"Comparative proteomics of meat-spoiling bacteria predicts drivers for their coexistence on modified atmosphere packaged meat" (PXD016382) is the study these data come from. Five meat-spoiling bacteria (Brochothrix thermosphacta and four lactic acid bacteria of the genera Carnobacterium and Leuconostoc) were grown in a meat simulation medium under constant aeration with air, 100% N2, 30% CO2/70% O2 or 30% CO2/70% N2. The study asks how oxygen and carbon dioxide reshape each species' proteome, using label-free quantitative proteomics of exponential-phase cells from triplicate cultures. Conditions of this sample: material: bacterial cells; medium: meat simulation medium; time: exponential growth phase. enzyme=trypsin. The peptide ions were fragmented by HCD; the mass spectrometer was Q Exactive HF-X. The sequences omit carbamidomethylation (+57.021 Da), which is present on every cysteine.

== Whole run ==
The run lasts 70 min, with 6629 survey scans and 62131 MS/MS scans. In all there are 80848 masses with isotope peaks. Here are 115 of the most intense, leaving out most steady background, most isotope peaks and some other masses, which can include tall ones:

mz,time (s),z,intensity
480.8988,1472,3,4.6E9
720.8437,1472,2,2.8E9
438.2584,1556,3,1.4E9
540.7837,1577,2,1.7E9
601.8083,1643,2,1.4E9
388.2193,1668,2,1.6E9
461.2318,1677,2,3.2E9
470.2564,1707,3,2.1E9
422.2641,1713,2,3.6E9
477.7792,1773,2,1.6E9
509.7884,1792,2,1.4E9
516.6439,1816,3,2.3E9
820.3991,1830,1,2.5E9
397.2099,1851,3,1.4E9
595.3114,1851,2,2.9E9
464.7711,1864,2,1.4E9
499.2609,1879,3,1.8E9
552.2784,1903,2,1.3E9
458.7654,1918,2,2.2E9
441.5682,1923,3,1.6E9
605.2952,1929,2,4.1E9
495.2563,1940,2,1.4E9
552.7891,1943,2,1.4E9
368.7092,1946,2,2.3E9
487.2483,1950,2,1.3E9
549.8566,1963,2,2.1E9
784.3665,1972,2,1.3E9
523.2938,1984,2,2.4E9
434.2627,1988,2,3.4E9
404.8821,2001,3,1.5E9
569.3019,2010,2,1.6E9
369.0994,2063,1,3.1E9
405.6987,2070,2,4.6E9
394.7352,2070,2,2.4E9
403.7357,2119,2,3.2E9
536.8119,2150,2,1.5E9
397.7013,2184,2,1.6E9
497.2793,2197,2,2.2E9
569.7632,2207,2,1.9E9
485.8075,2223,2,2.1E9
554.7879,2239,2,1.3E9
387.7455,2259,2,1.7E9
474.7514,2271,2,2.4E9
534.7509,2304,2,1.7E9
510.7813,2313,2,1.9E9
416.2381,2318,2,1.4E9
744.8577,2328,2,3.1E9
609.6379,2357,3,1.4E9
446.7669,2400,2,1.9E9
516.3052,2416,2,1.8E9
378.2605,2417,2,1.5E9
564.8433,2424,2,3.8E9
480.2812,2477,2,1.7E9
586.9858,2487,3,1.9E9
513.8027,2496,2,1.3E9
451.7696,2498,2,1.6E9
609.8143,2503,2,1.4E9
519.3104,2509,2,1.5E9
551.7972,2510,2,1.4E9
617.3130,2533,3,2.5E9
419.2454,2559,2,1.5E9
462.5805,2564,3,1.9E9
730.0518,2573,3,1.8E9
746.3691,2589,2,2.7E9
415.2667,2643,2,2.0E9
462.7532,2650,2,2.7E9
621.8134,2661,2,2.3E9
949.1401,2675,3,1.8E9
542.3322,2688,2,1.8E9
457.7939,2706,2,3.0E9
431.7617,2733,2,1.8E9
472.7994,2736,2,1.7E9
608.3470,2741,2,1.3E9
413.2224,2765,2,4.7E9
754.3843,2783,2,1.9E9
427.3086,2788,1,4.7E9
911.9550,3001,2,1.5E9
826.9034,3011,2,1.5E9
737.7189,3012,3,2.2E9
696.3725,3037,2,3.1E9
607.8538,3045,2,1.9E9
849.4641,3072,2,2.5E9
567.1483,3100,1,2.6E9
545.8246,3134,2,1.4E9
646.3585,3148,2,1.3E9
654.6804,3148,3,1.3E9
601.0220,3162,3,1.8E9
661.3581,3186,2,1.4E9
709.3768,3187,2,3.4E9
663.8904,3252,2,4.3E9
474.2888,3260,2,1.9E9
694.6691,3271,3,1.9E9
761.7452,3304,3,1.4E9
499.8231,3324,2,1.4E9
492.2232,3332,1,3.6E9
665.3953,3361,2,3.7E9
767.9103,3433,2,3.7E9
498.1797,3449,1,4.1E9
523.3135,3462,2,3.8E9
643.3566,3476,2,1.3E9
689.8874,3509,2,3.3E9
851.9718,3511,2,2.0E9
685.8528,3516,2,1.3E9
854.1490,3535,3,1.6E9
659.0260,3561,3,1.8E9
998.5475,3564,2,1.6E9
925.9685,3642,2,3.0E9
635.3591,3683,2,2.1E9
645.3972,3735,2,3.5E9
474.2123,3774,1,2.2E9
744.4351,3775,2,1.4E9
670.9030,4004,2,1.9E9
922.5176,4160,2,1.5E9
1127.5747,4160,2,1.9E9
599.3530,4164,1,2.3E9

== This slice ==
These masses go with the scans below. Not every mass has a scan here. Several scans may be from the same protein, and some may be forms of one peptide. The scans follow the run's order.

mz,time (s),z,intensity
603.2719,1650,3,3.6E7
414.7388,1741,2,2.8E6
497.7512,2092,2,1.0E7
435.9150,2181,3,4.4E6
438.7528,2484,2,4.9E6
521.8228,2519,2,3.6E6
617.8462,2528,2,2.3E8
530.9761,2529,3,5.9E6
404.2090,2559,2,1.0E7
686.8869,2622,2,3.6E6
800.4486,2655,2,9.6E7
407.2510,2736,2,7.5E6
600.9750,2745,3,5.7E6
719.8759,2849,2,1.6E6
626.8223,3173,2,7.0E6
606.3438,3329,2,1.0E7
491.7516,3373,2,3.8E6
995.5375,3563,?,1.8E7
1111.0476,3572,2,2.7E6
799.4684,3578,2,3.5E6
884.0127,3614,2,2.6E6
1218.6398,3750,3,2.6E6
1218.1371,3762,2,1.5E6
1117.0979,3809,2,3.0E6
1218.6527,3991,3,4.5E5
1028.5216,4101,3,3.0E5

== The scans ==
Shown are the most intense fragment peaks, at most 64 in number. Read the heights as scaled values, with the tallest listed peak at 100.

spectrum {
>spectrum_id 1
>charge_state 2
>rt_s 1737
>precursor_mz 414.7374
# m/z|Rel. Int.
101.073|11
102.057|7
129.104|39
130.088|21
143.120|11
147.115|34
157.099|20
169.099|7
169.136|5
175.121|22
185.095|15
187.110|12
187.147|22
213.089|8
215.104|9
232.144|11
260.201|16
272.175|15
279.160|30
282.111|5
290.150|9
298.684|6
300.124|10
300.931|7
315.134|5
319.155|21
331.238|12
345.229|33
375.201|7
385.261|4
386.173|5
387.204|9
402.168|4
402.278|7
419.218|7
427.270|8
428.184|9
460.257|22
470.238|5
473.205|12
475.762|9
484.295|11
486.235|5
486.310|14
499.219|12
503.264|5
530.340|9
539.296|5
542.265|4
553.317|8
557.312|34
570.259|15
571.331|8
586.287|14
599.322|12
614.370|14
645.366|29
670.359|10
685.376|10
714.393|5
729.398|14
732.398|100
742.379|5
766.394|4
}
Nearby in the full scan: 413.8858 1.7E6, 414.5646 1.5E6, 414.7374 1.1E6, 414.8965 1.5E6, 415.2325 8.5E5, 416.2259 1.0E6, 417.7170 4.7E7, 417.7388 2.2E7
Explained peaks: 101.073 (immonium Q); 175.121 (y1); 187.110 (a2); 215.104 (b2); 272.175 (y2); 298.684 (y5-H2O 2+); 385.261 (y3); 486.310 (y4); 614.370 (y5); 729.398 (y6)
Proposed peptide: VDQTIPR [0.90]
Protein: 2-C-methyl-D-erythritol 4-phosphate cytidylyltransferase (ispD, A0AAW9K708)
Apparently also in the isolation window: VRIDDAAQAER, charge 3, m/z 415.22; its peaks: 375.201 (y3); 484.295 (b4); 503.264 (y4); 599.322 (b5); 670.359 (b6)

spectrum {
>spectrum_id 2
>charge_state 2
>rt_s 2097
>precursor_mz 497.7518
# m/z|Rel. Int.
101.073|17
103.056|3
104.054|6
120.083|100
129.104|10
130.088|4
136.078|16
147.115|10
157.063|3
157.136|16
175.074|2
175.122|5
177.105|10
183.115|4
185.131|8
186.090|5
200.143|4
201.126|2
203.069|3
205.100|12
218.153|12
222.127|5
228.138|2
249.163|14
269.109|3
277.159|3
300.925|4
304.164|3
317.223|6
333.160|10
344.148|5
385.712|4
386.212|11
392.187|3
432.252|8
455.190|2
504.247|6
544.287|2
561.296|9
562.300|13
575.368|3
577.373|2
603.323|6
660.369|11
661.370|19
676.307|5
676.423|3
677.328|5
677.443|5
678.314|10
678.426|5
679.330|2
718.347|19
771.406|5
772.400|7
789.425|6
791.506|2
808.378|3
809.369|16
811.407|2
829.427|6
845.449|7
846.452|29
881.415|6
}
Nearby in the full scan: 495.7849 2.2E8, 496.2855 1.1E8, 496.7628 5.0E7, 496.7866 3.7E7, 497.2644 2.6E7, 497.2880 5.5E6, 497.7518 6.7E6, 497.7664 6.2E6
Explained peaks: 136.078 (immonium Y); 175.122 (y1); 249.163 (a2); 277.159 (b2); 304.164 (y2); 392.187 (b3); 504.247 (y4); 544.287 (b5-H2O); 562.300 (b5); 603.323 (y5); 718.347 (y6); 881.415 (y7)
Proposed peptide: LYDVAEER [0.90]
Protein: Sigma 54-interacting transcriptional regulator (RAK27_08320, A0AAW9JYE9)
Apparently also in the isolation window: FGQVEDVAK, charge 2, m/z 496.76; its peaks: 147.115 (y1); 205.100 (b2); 218.153 (y2); 317.223 (y3); 333.160 (b3); 432.252 (y4); 561.296 (y5); 660.369 (y6); 676.307 (b6); 845.449 (y8)

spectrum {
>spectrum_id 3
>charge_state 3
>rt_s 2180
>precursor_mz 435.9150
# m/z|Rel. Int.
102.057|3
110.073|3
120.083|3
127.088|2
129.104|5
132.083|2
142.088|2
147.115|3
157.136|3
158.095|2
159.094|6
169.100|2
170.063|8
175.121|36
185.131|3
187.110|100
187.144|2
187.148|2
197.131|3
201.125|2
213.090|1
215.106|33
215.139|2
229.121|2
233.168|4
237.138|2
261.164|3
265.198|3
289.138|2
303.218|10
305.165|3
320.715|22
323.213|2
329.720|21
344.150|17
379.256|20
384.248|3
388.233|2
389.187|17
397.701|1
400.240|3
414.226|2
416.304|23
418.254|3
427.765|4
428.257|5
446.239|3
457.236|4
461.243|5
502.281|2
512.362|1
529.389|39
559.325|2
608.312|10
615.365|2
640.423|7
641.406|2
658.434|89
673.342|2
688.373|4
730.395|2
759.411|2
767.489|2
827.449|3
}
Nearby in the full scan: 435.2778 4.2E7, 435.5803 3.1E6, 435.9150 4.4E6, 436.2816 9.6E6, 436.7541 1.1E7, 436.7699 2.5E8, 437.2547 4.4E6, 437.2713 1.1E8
Explained peaks: 110.073 (immonium H); 158.095 (y1-NH3); 175.121 (y1); 323.213 (b3-H2O); 388.233 (y3); 414.226 (y7 2+); 502.281 (y4); 615.365 (y5); 673.342 (b6-NH3); 730.395 (y6); 827.449 (y7)
Proposed peptide: QIVHPDLNNVR with an M+1 precursor [0.90]
Protein: Sigma 54-interacting transcriptional regulator (RAK27_08320, A0AAW9JYE9)

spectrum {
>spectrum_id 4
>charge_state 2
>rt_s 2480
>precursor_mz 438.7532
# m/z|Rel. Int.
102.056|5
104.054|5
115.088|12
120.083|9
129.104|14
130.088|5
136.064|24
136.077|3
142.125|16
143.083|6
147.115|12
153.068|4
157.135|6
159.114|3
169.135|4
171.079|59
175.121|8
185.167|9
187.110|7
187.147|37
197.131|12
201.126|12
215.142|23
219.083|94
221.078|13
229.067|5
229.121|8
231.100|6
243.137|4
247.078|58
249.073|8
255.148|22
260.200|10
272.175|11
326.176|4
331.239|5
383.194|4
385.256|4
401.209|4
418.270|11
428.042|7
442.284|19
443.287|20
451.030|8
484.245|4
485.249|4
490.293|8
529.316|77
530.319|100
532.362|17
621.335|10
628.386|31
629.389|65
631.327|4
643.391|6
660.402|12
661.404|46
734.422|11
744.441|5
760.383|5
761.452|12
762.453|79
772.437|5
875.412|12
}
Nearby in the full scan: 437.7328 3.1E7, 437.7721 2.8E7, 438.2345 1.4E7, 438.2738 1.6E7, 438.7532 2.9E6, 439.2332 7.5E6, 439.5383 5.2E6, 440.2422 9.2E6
Explained peaks: 102.056 (immonium E); 104.054 (immonium M); 115.088 (a2); 129.104 (y1-H2O); 130.088 (y1-NH3); 143.083 (b2); 147.115 (y1); 490.293 (y4); 621.335 (y5); 734.422 (y6)
Proposed peptide: AALMTLEK [0.90]
Protein: Sigma 54-interacting transcriptional regulator (RAK27_08320, A0AAW9JYE9)
Apparently also in the isolation window: ITELSALK, charge 2, m/z 437.77; its peaks: 215.142 (b2); 260.200 (y2); 331.239 (y3); 418.270 (y4); 660.402 (y6); 761.452 (y7)

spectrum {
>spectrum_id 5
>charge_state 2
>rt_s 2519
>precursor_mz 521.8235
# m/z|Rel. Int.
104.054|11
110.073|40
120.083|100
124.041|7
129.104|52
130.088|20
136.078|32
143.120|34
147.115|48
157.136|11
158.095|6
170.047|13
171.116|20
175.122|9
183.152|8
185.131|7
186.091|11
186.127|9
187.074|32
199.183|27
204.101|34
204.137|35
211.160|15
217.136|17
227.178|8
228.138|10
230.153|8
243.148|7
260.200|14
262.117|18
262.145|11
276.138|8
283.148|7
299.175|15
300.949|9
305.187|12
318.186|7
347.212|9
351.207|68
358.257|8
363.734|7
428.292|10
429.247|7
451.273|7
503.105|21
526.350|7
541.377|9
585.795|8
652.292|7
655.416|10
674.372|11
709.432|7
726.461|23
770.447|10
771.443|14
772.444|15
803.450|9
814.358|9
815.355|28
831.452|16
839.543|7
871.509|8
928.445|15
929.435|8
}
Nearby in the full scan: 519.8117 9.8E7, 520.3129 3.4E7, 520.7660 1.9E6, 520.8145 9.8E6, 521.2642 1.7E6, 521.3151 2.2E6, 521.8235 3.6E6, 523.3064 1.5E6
Explained peaks: 186.091 (y2-H2O); 187.074 (y2-NH3); 204.101 (y2); 230.153 (b2); 299.175 (y3-H2O); 363.734 (b7 2+); 428.292 (b4); 541.377 (b5); 655.416 (b6); 709.432 (b7-NH3); 726.461 (b7); 839.543 (b8)
Proposed peptide: TKVVINAINA [0.85]
Protein: Large ribosomal subunit protein bL21 (rplU, A0AAW9K8U7)

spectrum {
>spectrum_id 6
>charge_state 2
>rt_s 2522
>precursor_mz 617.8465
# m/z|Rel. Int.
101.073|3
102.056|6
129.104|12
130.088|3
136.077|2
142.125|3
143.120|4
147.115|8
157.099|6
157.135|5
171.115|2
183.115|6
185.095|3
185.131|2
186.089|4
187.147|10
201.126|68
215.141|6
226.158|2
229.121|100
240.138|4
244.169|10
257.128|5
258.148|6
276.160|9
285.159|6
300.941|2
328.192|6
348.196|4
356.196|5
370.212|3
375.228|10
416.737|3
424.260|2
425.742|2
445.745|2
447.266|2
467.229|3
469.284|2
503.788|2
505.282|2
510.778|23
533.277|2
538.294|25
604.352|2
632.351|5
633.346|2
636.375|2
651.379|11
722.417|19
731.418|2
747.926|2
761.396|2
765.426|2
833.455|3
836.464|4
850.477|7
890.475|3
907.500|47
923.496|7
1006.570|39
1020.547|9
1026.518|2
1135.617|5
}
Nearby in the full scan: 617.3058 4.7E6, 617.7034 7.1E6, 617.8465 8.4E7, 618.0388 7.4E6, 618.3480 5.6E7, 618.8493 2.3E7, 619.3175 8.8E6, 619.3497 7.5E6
Explained peaks: 101.073 (immonium Q); 102.056 (immonium E); 129.104 (y1-H2O); 130.088 (y1-NH3); 136.077 (immonium Y); 147.115 (y1); 157.099 (internal-VG); 157.135 (internal-AI-CO); 185.131 (internal-AI); 186.089 (internal-GQ); 201.126 (a2); 229.121 (b2); 257.128 (internal-GQA); 258.148 (y2-H2O); 276.160 (y2); 285.159 (internal-VGQ); 328.192 (b3); 348.196 (internal-AIY); 356.196 (internal-VGQA); 370.212 (internal-GQAI); 375.228 (y3); 416.737 (y7-H2O 2+); 425.742 (y7 2+); 445.745 (y8-NH3 2+); 447.266 (internal-AIYV); 503.788 (y9 2+); 538.294 (y4); 651.379 (y5); 722.417 (y6); 833.455 (y7-NH3); 850.477 (y7); 890.475 (y8-NH3); 907.500 (y8); 1006.570 (y9); 1135.617 (y10)
Proposed peptide: VEVGQAIYVEK [0.99]
Protein: Large ribosomal subunit protein bL21 (rplU, A0AAW9K8U7)

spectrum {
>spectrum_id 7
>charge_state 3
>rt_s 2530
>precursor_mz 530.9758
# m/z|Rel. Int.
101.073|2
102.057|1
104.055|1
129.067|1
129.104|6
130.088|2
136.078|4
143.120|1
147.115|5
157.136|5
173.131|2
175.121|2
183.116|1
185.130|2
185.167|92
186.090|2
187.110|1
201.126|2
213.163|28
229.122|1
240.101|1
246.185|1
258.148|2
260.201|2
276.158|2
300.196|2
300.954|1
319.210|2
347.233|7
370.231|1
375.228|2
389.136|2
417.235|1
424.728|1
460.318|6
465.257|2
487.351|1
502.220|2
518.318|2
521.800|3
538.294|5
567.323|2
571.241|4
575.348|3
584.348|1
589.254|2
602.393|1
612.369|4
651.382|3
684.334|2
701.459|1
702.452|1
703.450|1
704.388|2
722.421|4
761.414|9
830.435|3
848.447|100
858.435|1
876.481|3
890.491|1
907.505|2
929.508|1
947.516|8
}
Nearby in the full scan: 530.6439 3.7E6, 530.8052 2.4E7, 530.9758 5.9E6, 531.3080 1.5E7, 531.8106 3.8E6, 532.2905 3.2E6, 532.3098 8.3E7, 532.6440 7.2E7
Explained peaks: 101.073 (a1); 102.057 (immonium E); 129.104 (y1-H2O); 130.088 (y1-NH3); 136.078 (immonium Y); 147.115 (y1); 258.148 (y2-H2O); 276.158 (y2); 375.228 (y3); 417.235 (y7-NH3 2+); 538.294 (y4); 567.323 (b5-NH3); 584.348 (b5); 651.382 (y5); 722.421 (y6); 907.505 (y8)
Proposed peptide: QVKVEVGQAIYVEK with an M+1 precursor [0.90]
Protein: Large ribosomal subunit protein bL21 (rplU, A0AAW9K8U7)

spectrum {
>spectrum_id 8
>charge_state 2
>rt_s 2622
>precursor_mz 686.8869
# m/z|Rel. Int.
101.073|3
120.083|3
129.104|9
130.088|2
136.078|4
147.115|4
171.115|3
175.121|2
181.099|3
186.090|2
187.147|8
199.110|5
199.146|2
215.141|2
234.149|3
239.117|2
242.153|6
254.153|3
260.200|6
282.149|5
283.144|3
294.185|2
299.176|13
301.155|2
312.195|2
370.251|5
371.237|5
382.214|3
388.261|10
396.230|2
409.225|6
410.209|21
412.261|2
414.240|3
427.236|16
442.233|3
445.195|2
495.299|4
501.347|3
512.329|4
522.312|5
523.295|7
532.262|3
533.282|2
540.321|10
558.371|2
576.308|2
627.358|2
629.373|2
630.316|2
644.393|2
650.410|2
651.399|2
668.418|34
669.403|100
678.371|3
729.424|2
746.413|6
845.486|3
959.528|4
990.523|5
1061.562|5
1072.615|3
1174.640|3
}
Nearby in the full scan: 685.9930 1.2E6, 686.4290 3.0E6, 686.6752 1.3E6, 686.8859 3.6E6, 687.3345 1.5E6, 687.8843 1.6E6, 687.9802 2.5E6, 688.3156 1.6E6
Explained peaks: 129.104 (y1-H2O); 130.088 (y1-NH3); 147.115 (y1); 171.115 (a2); 181.099 (b2-H2O); 199.110 (b2); 294.185 (b3-H2O); 312.195 (b3); 678.371 (parent-NH3 2+); 990.523 (y10); 1061.562 (y11); 1174.640 (y12)
Proposed peptide: PTIAGATVEGTVEK [0.75]
Protein: Large ribosomal subunit protein bL21 (rplU, A0AAW9K8U7), if the peptide is right

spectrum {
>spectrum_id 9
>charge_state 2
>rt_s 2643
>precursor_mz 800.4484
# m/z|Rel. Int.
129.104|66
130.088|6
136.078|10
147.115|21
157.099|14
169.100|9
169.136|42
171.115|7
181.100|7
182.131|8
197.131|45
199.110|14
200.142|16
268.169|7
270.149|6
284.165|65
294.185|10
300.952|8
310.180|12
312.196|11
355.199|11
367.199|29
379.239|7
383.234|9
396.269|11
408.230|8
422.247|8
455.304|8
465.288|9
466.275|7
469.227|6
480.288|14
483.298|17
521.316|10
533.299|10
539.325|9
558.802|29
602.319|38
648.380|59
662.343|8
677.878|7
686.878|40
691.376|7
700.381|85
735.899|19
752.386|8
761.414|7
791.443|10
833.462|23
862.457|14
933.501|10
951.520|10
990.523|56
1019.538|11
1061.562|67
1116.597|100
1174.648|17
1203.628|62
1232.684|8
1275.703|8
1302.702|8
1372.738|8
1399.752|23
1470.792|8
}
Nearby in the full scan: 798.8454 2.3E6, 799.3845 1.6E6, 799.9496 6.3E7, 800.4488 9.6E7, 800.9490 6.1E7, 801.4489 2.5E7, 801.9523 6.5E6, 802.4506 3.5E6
Explained peaks: 129.104 (a2); 130.088 (y1-NH3); 147.115 (y1); 157.099 (b2); 200.142 (a3); 270.149 (internal-APT); 294.185 (internal-PTI-H2O); 312.196 (internal-PTI); 383.234 (internal-APTI); 408.230 (b5-H2O); 521.316 (b6-H2O); 533.299 (y5); 539.325 (b6); 662.343 (y6); 677.878 (y14-H2O 2+); 686.878 (y14 2+); 761.414 (y7); 791.443 (parent-H2O 2+); 862.457 (y8); 933.501 (y9); 990.523 (y10); 1061.562 (y11); 1174.648 (y12); 1275.703 (y13); 1372.738 (y14)
Proposed peptide: VGAPTIAGATVEGTVEK [0.99]
Protein: Large ribosomal subunit protein bL21 (rplU, A0AAW9K8U7)
Apparently also in the isolation window: KAPVSPWGQPALGYK, charge 2, m/z 799.94; its peaks: 310.180 (y2); 396.269 (b4); 480.288 (y4); 483.298 (b5); 648.380 (y6); 833.462 (y8); 951.520 (b9); 1019.538 (y9); 1116.597 (y10); 1203.628 (y11); 1302.702 (y12); 1399.752 (y13); 1470.792 (y14)

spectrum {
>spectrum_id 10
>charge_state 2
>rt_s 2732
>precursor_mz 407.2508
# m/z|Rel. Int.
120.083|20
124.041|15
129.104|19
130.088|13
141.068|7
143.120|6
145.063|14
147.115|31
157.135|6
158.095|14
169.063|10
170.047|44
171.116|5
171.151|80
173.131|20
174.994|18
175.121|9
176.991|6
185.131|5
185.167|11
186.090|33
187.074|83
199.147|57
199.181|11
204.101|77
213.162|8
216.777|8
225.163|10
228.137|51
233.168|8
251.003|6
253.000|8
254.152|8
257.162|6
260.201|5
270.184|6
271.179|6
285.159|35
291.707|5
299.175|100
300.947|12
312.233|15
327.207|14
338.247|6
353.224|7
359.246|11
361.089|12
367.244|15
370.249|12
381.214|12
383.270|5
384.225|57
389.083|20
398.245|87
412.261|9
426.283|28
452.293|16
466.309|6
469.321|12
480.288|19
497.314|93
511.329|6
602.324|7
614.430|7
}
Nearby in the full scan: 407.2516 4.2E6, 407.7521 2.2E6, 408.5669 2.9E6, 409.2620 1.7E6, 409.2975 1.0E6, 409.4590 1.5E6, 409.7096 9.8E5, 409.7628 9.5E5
Compared with scan 5, the neutral mass is about 229.15 Da lighter. Shared peaks include that scan's y2. Shifted by that mass: scan 5's b4 to 199.147 (b2 here), b5 to 312.233 (b3 here), b7 to 497.314 (b5 here).
Explained peaks: 171.151 (a2); 187.074 (y2-NH3); 199.147 (b2); 204.101 (y2); 312.233 (b3); 398.245 (parent-H2O 2+); 480.288 (b5-NH3); 497.314 (b5)
Proposed peptide: VVINAINA [0.80]
Protein: Large ribosomal subunit protein bL21 (rplU, A0AAW9K8U7), if the peptide is right

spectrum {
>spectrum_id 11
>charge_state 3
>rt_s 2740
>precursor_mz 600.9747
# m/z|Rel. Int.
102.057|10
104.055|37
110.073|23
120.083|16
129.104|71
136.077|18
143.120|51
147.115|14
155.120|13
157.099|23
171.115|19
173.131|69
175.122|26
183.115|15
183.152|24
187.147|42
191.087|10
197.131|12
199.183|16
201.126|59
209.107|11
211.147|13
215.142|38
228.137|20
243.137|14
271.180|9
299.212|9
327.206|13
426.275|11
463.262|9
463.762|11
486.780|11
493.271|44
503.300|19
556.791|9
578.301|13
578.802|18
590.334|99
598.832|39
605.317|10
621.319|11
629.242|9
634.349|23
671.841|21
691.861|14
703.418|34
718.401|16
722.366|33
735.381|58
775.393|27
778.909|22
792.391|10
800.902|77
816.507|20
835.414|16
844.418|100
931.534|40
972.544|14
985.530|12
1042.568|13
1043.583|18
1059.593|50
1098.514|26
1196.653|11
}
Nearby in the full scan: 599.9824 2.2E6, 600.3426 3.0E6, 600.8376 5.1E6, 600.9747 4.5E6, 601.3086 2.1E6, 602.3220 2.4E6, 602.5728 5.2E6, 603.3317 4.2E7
Explained peaks: 104.055 (immonium M); 110.073 (immonium H); 173.131 (a2); 175.122 (y1); 183.115 (b2-H2O); 201.126 (b2); 209.107 (internal-AH); 271.180 (y2-NH3); 503.300 (y4); 590.334 (y5); 598.832 (y10 2+); 634.349 (y11 2+); 691.861 (y12 2+); 703.418 (y6); 735.381 (y13 2+); 792.391 (y14-NH3 2+); 800.902 (y14 2+); 816.507 (y7); 835.414 (y15-H2O 2+); 844.418 (y15 2+); 931.534 (y8); 1042.568 (y9-NH3); 1059.593 (y9); 1196.653 (y10)
Proposed peptide: LSMSDAHQDLISSQLR [0.99]
Protein: Sigma 54-interacting transcriptional regulator (RAK27_08320, A0AAW9JYE9)

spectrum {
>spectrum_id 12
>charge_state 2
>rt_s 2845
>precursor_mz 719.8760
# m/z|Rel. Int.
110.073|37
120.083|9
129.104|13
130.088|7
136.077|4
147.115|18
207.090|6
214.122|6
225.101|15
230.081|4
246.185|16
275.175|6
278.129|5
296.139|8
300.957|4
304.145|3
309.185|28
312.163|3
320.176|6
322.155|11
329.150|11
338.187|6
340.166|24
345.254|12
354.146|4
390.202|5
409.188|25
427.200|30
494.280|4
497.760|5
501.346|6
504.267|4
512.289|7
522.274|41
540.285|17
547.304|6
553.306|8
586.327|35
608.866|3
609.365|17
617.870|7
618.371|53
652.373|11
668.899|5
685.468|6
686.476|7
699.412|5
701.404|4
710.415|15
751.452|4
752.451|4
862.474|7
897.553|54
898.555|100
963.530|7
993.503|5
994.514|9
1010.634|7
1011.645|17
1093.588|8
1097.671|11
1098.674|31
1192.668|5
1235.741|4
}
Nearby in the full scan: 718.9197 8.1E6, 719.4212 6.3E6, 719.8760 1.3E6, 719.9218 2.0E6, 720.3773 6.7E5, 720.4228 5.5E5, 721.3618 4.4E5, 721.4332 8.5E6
Explained peaks: 120.083 (immonium F); 129.104 (y1-H2O); 130.088 (y1-NH3); 136.077 (immonium Y); 147.115 (y1); 214.122 (b2); 275.175 (y2); 329.150 (b3); 390.202 (y3); 586.327 (y5); 699.412 (y6); 862.474 (y7); 963.530 (y8)
Proposed peptide: VNDFTYIPVDQK [0.90]
Protein: Sigma 54-interacting transcriptional regulator (RAK27_08320, A0AAW9JYE9)
Apparently also in the isolation window: TTHSIPDALGVVVK, charge 2, m/z 718.92; its peaks: 246.185 (y2); 340.166 (b3); 345.254 (y3); 427.200 (b4); 501.346 (y5); 540.285 (b5); 685.468 (y7); 897.553 (y9); 1010.634 (y10); 1097.671 (y11)

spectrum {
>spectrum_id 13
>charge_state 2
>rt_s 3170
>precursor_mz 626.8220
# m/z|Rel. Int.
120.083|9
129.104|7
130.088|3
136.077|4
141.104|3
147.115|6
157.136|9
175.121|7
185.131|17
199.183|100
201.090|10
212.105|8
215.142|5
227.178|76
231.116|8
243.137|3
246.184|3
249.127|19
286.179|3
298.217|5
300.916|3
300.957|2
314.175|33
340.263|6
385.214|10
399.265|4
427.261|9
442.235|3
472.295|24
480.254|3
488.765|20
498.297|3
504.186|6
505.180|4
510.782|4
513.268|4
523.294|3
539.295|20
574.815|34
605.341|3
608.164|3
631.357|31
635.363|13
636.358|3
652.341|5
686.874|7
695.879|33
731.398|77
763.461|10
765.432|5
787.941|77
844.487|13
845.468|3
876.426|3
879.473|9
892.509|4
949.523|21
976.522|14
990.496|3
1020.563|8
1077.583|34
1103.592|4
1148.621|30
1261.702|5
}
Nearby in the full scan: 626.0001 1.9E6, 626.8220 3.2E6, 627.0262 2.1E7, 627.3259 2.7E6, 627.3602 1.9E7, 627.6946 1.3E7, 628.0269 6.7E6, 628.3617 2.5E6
Explained peaks: 120.083 (immonium F); 129.104 (y1-H2O); 130.088 (y1-NH3); 136.077 (immonium Y); 147.115 (y1); 246.184 (y2); 249.127 (a2); 480.254 (y8-NH3 2+); 488.765 (y8 2+); 523.294 (y4); 652.341 (y5); 879.473 (y7); 976.522 (y8)
Proposed peptide: EFPNLENYVK [0.90]
Protein: Sigma 54-interacting transcriptional regulator (RAK27_08320, A0AAW9JYE9)

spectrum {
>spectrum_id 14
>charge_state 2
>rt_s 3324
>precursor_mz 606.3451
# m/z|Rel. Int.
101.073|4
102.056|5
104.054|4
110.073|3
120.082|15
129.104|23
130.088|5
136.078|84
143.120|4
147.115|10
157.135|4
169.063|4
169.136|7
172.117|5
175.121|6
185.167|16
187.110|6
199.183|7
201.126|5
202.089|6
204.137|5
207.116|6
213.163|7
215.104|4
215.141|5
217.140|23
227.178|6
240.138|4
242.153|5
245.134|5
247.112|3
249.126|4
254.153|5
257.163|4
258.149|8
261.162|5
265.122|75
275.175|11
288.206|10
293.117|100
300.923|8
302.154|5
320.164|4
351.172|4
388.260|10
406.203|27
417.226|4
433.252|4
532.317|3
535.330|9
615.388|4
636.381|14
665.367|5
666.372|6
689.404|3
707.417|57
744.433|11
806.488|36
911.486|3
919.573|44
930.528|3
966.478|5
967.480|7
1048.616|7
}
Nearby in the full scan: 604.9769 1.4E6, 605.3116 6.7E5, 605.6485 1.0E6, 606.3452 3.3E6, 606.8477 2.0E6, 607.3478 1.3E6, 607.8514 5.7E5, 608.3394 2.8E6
Explained peaks: 101.073 (immonium Q); 102.056 (immonium E); 120.082 (immonium F); 129.104 (y1-H2O); 130.088 (y1-NH3); 136.078 (immonium Y); 147.115 (y1); 185.167 (internal-LV-CO); 213.163 (internal-LV); 242.153 (internal-LQ); 249.126 (internal-TF); 257.163 (y2-H2O); 258.149 (y2-NH3); 261.162 (internal-FL); 265.122 (a2); 275.175 (y2); 293.117 (b2); 302.154 (internal-ATF-H2O); 320.164 (internal-ATF); 388.260 (y3); 406.203 (b3); 433.252 (internal-ATFL); 535.330 (y4); 636.381 (y5); 689.404 (y6-H2O); 707.417 (y6); 806.488 (y7); 919.573 (y8); 1048.616 (y9)
Proposed peptide: YELVATFLQK [0.99]
Protein: Sigma 54-interacting transcriptional regulator (RAK27_08320, A0AAW9JYE9)

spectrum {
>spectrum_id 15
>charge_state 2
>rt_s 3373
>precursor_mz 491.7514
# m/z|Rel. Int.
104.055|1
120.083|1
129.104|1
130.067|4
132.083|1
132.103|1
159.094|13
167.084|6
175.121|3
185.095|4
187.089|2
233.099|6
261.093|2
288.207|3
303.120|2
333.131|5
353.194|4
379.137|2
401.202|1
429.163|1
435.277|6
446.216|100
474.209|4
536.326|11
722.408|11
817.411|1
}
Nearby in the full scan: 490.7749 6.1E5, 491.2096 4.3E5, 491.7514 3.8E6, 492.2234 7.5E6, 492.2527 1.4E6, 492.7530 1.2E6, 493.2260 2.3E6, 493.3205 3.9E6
Explained peaks: 104.055 (immonium M); 120.083 (immonium F); 159.094 (immonium W); 175.121 (y1); 233.099 (a2); 261.093 (b2); 288.207 (y2); 353.194 (y5-NH3 2+); 429.163 (b3-H2O); 435.277 (y3); 536.326 (y4); 722.408 (y5)
Proposed peptide: EMWTFLR [0.99]
Protein: ABC transporter ATP-binding protein (RAK27_17610, A0AAW9KBF9)

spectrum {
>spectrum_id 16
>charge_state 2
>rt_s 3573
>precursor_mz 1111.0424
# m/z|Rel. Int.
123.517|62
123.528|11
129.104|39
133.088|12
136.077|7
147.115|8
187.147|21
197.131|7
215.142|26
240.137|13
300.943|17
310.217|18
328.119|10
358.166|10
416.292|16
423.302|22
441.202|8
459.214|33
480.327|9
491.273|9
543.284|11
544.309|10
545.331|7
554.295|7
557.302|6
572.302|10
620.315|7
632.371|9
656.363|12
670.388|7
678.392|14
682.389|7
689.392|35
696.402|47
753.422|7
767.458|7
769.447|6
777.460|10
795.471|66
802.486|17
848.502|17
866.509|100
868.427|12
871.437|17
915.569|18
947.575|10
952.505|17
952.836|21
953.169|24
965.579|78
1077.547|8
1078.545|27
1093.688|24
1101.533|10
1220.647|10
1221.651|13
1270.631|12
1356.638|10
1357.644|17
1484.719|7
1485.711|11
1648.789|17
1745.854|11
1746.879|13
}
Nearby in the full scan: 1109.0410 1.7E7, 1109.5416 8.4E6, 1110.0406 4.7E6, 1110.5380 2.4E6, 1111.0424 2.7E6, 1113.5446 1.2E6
Explained peaks: 129.104 (y1-H2O); 136.077 (immonium Y); 147.115 (y1); 187.147 (a2); 197.131 (b2-H2O); 215.142 (b2); 441.202 (b4-H2O); 459.214 (b4); 491.273 (y4); 554.295 (b5-H2O); 572.302 (b5); 620.315 (y5); 868.427 (y7); 1101.533 (parent-NH3 2+); 1356.638 (y11); 1357.644 (y11 isotope); 1484.719 (y12); 1485.711 (y12 isotope)
Proposed peptide: TLEDIYQSCQLTFENMVK with an M+2 precursor [0.90]
Protein: Sigma 54-interacting transcriptional regulator (RAK27_08320, A0AAW9JYE9)

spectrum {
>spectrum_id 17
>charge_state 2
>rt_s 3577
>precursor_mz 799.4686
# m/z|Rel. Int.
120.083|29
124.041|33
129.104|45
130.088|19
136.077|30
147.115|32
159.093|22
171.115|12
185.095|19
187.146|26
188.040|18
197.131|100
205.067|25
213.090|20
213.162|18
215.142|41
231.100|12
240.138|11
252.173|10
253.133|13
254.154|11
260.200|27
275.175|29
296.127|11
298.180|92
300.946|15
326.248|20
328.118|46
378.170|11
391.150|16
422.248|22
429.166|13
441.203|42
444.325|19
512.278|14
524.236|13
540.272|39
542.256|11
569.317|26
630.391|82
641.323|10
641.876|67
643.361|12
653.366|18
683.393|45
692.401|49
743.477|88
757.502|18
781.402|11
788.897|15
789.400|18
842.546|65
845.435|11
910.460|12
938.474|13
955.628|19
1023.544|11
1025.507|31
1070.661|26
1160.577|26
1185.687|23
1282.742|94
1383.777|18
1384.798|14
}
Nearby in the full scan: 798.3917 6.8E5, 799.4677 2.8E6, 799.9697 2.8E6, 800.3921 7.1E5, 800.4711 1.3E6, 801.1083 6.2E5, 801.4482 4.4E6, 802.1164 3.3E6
Explained peaks: 129.104 (y1-H2O); 130.088 (y1-NH3); 147.115 (y1); 171.115 (internal-IG); 185.095 (internal-PD-CO); 187.146 (a2); 197.131 (b2-H2O); 213.090 (internal-PD); 213.162 (internal-LV); 215.142 (b2); 260.200 (y2); 298.180 (b3-H2O); 326.248 (internal-LVI); 328.118 (internal-PDD); 429.166 (internal-TPDD); 441.203 (internal-PDDL); 444.325 (y4); 540.272 (internal-PDDLV); 630.391 (y6); 641.876 (y12 2+); 683.393 (y13-H2O 2+); 692.401 (y13 2+); 743.477 (y7); 842.546 (y8); 955.628 (y9); 1070.661 (y10); 1185.687 (y11); 1282.742 (y12)
Proposed peptide: LTTPDDLVIGEAILK [0.99]
Protein: 2-C-methyl-D-erythritol 4-phosphate cytidylyltransferase (ispD, A0AAW9K708)

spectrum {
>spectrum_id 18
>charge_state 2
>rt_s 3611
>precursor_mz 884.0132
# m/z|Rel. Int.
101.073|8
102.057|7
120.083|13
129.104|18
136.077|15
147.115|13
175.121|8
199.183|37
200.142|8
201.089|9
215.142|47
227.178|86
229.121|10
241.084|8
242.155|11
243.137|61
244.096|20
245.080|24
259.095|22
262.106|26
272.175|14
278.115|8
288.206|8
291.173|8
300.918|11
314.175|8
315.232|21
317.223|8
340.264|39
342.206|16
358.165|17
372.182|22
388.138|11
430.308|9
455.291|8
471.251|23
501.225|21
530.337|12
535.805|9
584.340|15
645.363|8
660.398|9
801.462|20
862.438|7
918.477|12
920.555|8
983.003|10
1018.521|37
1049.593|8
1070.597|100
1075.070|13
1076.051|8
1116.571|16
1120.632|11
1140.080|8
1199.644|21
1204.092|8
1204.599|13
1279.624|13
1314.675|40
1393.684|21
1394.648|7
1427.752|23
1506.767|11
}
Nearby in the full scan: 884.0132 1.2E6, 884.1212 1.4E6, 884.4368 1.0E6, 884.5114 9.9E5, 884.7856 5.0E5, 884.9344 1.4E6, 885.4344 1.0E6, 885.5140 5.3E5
Explained peaks: 102.057 (immonium E); 175.121 (y1); 199.183 (a2); 227.178 (b2); 288.206 (y2); 340.264 (b3); 342.206 (internal-ILD); 358.165 (internal-LDE); 455.291 (internal-LILD); 471.251 (internal-ILDE); 530.337 (y4); 535.805 (y10 2+); 645.363 (y5); 801.462 (y7); 1070.597 (y10); 1199.644 (y11); 1314.675 (y12); 1427.752 (y13)
Proposed peptide: LLILDEPTAGVDIELR [0.99]
Protein: ABC transporter ATP-binding protein (RAK27_17610, A0AAW9KBF9)

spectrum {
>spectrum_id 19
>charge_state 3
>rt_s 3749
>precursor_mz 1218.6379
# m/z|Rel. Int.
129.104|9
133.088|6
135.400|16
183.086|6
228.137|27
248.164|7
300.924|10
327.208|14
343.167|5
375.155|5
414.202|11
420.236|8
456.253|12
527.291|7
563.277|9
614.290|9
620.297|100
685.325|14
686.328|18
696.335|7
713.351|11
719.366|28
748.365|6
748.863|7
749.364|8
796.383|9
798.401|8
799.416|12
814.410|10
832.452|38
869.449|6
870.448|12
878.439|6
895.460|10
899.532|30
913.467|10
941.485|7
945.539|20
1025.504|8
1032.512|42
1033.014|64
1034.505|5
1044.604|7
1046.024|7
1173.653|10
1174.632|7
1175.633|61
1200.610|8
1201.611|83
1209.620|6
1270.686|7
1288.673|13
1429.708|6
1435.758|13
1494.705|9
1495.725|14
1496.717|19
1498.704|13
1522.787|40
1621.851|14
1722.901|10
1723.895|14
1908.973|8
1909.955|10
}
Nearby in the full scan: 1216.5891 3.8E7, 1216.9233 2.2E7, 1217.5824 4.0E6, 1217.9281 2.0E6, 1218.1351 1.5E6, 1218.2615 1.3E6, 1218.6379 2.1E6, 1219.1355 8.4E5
Explained peaks: 129.104 (y1-H2O); 248.164 (y2); 327.208 (internal-LVGG); 343.167 (internal-VGGE); 414.202 (internal-EVGQ); 563.277 (y5); 620.297 (y6); 719.366 (y7); 832.452 (y8); 945.539 (y9); 1044.604 (y10); 1046.024 (y20-H2O 2+); 1173.653 (y11); 1209.620 (y23-H2O 2+); 1288.673 (y12); 1435.758 (y13); 1522.787 (y14); 1621.851 (y15); 1722.901 (y16); 1723.895 (y16 isotope); 1908.973 (y18)
Proposed peptide: VEVGQAIYVEKLN(deam)VEAGETVSFDEVILVGGEETK with an M+2 precursor [0.60]; alternatively VEVGQ(deam)AIYVEKLNVEAGETVSFDEVILVGGEETK with an M+2 precursor [0.15]; alternatively VEVGQAIYVEKLNVEAGETVSFDEVILVGGEETK with an M+3 precursor [0.10]
Either deamidation, or the instrument picked a heavier isotope.
Protein: Large ribosomal subunit protein bL21 (rplU, A0AAW9K8U7)

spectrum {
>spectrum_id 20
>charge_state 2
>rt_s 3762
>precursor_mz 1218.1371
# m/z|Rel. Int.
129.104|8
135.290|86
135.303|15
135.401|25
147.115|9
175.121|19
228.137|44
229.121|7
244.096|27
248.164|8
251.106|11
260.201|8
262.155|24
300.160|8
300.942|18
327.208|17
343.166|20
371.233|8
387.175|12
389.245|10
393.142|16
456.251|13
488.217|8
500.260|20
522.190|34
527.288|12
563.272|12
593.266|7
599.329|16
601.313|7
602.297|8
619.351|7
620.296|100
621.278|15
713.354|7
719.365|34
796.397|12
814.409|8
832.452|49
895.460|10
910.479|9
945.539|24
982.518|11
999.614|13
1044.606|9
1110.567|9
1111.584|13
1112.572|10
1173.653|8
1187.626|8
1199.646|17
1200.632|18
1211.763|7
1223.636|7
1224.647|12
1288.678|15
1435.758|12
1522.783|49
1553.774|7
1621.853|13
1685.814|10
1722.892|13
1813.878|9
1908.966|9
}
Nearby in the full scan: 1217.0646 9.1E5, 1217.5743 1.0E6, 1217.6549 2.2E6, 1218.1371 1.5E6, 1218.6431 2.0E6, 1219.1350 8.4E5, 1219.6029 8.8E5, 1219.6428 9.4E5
Explained peaks: 129.104 (y1-H2O); 147.115 (y1); 228.137 (b2); 229.121 (internal-VE); 244.096 (internal-GGE); 248.164 (y2); 300.160 (internal-VEA); 327.208 (b3); 343.166 (internal-NVE); 456.251 (b4); 527.288 (b5); 563.272 (y5); 620.296 (y6); 713.354 (b7); 719.365 (y7); 796.397 (b8-H2O); 814.409 (b8); 832.452 (y8); 895.460 (b9-H2O); 945.539 (y9); 1044.606 (y10); 1173.653 (y11); 1288.678 (y12); 1435.758 (y13); 1522.783 (y14); 1621.853 (y15); 1722.892 (y16); 1908.966 (y18)
Proposed peptide: LNVEAGETVSFDEVILVGGEETK [0.90]
Protein: Large ribosomal subunit protein bL21 (rplU, A0AAW9K8U7)
Apparently also in the isolation window: DYNEVQMDDVIEAYQMVEIK, charge 2, m/z 1216.58; its peaks: 260.201 (y2); 389.245 (y3); 393.142 (b3); 522.190 (b4); 910.479 (y7); 1110.567 (y9)

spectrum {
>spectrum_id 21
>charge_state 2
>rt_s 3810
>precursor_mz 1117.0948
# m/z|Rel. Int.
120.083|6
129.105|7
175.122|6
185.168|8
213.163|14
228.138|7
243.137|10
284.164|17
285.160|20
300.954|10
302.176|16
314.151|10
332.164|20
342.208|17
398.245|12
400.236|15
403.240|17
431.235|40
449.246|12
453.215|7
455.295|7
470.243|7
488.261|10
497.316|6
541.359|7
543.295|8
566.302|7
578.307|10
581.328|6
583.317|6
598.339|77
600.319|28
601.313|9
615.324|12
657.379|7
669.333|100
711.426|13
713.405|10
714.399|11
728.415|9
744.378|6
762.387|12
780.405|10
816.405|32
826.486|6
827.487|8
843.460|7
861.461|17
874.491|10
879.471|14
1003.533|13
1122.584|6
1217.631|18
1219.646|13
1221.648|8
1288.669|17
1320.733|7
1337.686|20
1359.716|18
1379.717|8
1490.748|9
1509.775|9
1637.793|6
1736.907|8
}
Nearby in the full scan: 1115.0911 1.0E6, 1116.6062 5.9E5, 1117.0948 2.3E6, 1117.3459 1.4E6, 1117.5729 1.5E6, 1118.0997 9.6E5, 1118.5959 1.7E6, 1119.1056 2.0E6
Explained peaks: 120.083 (immonium F); 129.105 (y1-H2O); 285.160 (b3); 398.245 (b4); 497.316 (b5); 543.295 (y6); 600.319 (y7); 713.405 (y8); 826.486 (y9); 1379.717 (y14); 1490.748 (y15-H2O); 1637.793 (y16)
Proposed peptide: GINLVVEEGDFYALLGPNGAGK [0.90]
Protein: ABC transporter ATP-binding protein (RAK27_17610, A0AAW9KBF9)

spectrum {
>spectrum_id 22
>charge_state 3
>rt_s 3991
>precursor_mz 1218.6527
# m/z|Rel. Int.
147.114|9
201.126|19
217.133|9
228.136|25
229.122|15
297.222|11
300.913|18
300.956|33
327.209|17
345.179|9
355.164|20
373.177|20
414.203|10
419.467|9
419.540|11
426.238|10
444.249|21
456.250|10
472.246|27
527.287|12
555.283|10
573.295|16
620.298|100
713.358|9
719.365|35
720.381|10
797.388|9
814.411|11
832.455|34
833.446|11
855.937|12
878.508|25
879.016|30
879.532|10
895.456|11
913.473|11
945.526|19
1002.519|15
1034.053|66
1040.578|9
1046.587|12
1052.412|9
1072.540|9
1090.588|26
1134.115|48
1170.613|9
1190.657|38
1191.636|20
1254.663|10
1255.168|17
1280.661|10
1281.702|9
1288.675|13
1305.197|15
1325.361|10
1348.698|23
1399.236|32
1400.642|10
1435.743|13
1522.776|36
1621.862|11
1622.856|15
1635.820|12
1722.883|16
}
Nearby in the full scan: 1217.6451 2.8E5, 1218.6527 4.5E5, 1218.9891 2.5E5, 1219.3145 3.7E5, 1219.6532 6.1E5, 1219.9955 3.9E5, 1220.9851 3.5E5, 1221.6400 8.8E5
Explained peaks: 147.114 (y1); 201.126 (a2); 229.122 (b2); 327.209 (internal-LNV); 414.203 (internal-EVGQ); 456.250 (internal-LNVE); 620.298 (y6); 719.365 (y7); 832.455 (y8); 945.526 (y9); 1288.675 (y12); 1435.743 (y13); 1522.776 (y14); 1621.862 (y15); 1622.856 (y15 isotope); 1722.883 (y16)
Proposed peptide: VEVGQAIYVEKLNVEAGETVSFDEVILVGGEETK with an M+3 precursor [0.85]
Protein: Large ribosomal subunit protein bL21 (rplU, A0AAW9K8U7)

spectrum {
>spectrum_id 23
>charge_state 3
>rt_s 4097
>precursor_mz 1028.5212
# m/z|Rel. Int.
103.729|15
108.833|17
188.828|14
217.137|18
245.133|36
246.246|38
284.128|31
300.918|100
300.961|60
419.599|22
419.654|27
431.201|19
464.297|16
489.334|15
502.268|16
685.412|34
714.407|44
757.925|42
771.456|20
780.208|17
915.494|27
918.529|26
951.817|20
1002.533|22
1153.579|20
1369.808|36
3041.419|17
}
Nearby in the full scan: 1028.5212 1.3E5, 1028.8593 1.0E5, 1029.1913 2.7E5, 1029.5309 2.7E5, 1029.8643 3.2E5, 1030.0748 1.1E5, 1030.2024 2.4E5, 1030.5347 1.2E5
Explained peaks: 284.128 (b3); 431.201 (b4); 464.297 (y4); 685.412 (y12 2+); 771.456 (y7); 918.529 (y8); 1153.579 (y20 2+); 1369.808 (y12)
Proposed peptide: DAPFISFNCADYAQNPQLLFGHIFGIK [0.60]
Protein: Sigma 54-interacting transcriptional regulator (RAK27_08320, A0AAW9JYE9), if the peptide is right

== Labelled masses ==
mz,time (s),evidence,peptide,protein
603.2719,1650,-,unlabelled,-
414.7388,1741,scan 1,VDQTIPR,ispD
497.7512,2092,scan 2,LYDVAEER,Sigma 54-interacting transcriptional regulator (A0AAW9JYE9)
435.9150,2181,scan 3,QIVHPDLNNVR with an M+1 precursor,Sigma 54-interacting transcriptional regulator (A0AAW9JYE9)
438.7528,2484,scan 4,AALMTLEK,Sigma 54-interacting transcriptional regulator (A0AAW9JYE9)
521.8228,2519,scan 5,TKVVINAINA,rplU
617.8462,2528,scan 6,VEVGQAIYVEK,rplU
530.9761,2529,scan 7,QVKVEVGQAIYVEK with an M+1 precursor,rplU
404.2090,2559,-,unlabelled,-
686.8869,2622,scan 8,PTIAGATVEGTVEK (uncertain),"rplU, if the peptide is right"
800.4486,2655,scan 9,VGAPTIAGATVEGTVEK,rplU
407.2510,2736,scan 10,VVINAINA (uncertain),"rplU, if the peptide is right"
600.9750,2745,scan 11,LSMSDAHQDLISSQLR,Sigma 54-interacting transcriptional regulator (A0AAW9JYE9)
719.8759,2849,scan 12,VNDFTYIPVDQK,Sigma 54-interacting transcriptional regulator (A0AAW9JYE9)
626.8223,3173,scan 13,EFPNLENYVK,Sigma 54-interacting transcriptional regulator (A0AAW9JYE9)
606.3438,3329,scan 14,YELVATFLQK,Sigma 54-interacting transcriptional regulator (A0AAW9JYE9)
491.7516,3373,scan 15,EMWTFLR,ABC transporter ATP-binding protein (A0AAW9KBF9)
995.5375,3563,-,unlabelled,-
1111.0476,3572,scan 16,TLEDIYQSCQLTFENMVK with an M+2 precursor,Sigma 54-interacting transcriptional regulator (A0AAW9JYE9)
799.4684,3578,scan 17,LTTPDDLVIGEAILK,ispD
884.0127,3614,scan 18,LLILDEPTAGVDIELR,ABC transporter ATP-binding protein (A0AAW9KBF9)
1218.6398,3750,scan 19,VEVGQAIYVEKLN(deam)VEAGETVSFDEVILVGGEETK with an M+2 precursor (uncertain),rplU
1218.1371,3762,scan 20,LNVEAGETVSFDEVILVGGEETK,rplU
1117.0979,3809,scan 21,GINLVVEEGDFYALLGPNGAGK,ABC transporter ATP-binding protein (A0AAW9KBF9)
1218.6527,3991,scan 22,VEVGQAIYVEKLNVEAGETVSFDEVILVGGEETK with an M+3 precursor,rplU
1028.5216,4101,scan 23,DAPFISFNCADYAQNPQLLFGHIFGIK (uncertain),"Sigma 54-interacting transcriptional regulator (A0AAW9JYE9), if the peptide is right"

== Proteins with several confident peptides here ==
- Scans 1 and 17: 2 peptides of 2-C-methyl-D-erythritol 4-phosphate cytidylyltransferase (ispD, A0AAW9K708). These scans cover residues 149-155 and 212-226 of its 232 residues.
- Scans 2, 3, 4, 11, 12, 13, 14 and 16: 8 peptides of Sigma 54-interacting transcriptional regulator (RAK27_08320, A0AAW9JYE9). These scans cover residues 246-255, 342-353, 407-422, 428-435, 464-474, 634-651, 824-833 and 844-851 of its 880 residues. Scan 23 may belong here too.
- Scans 5, 6, 7, 9, 19, 20 and 22: 6 peptides of Large ribosomal subunit protein bL21 (rplU, A0AAW9K8U7). These scans cover residues 11-64 and 93-102 of its 102 residues. Scans 8 and 10 may belong here too.
- Scans 15, 18 and 21: 3 peptides of ABC transporter ATP-binding protein (RAK27_17610, A0AAW9KBF9). These scans cover residues 23-44, 157-172 and 174-180 of its 305 residues.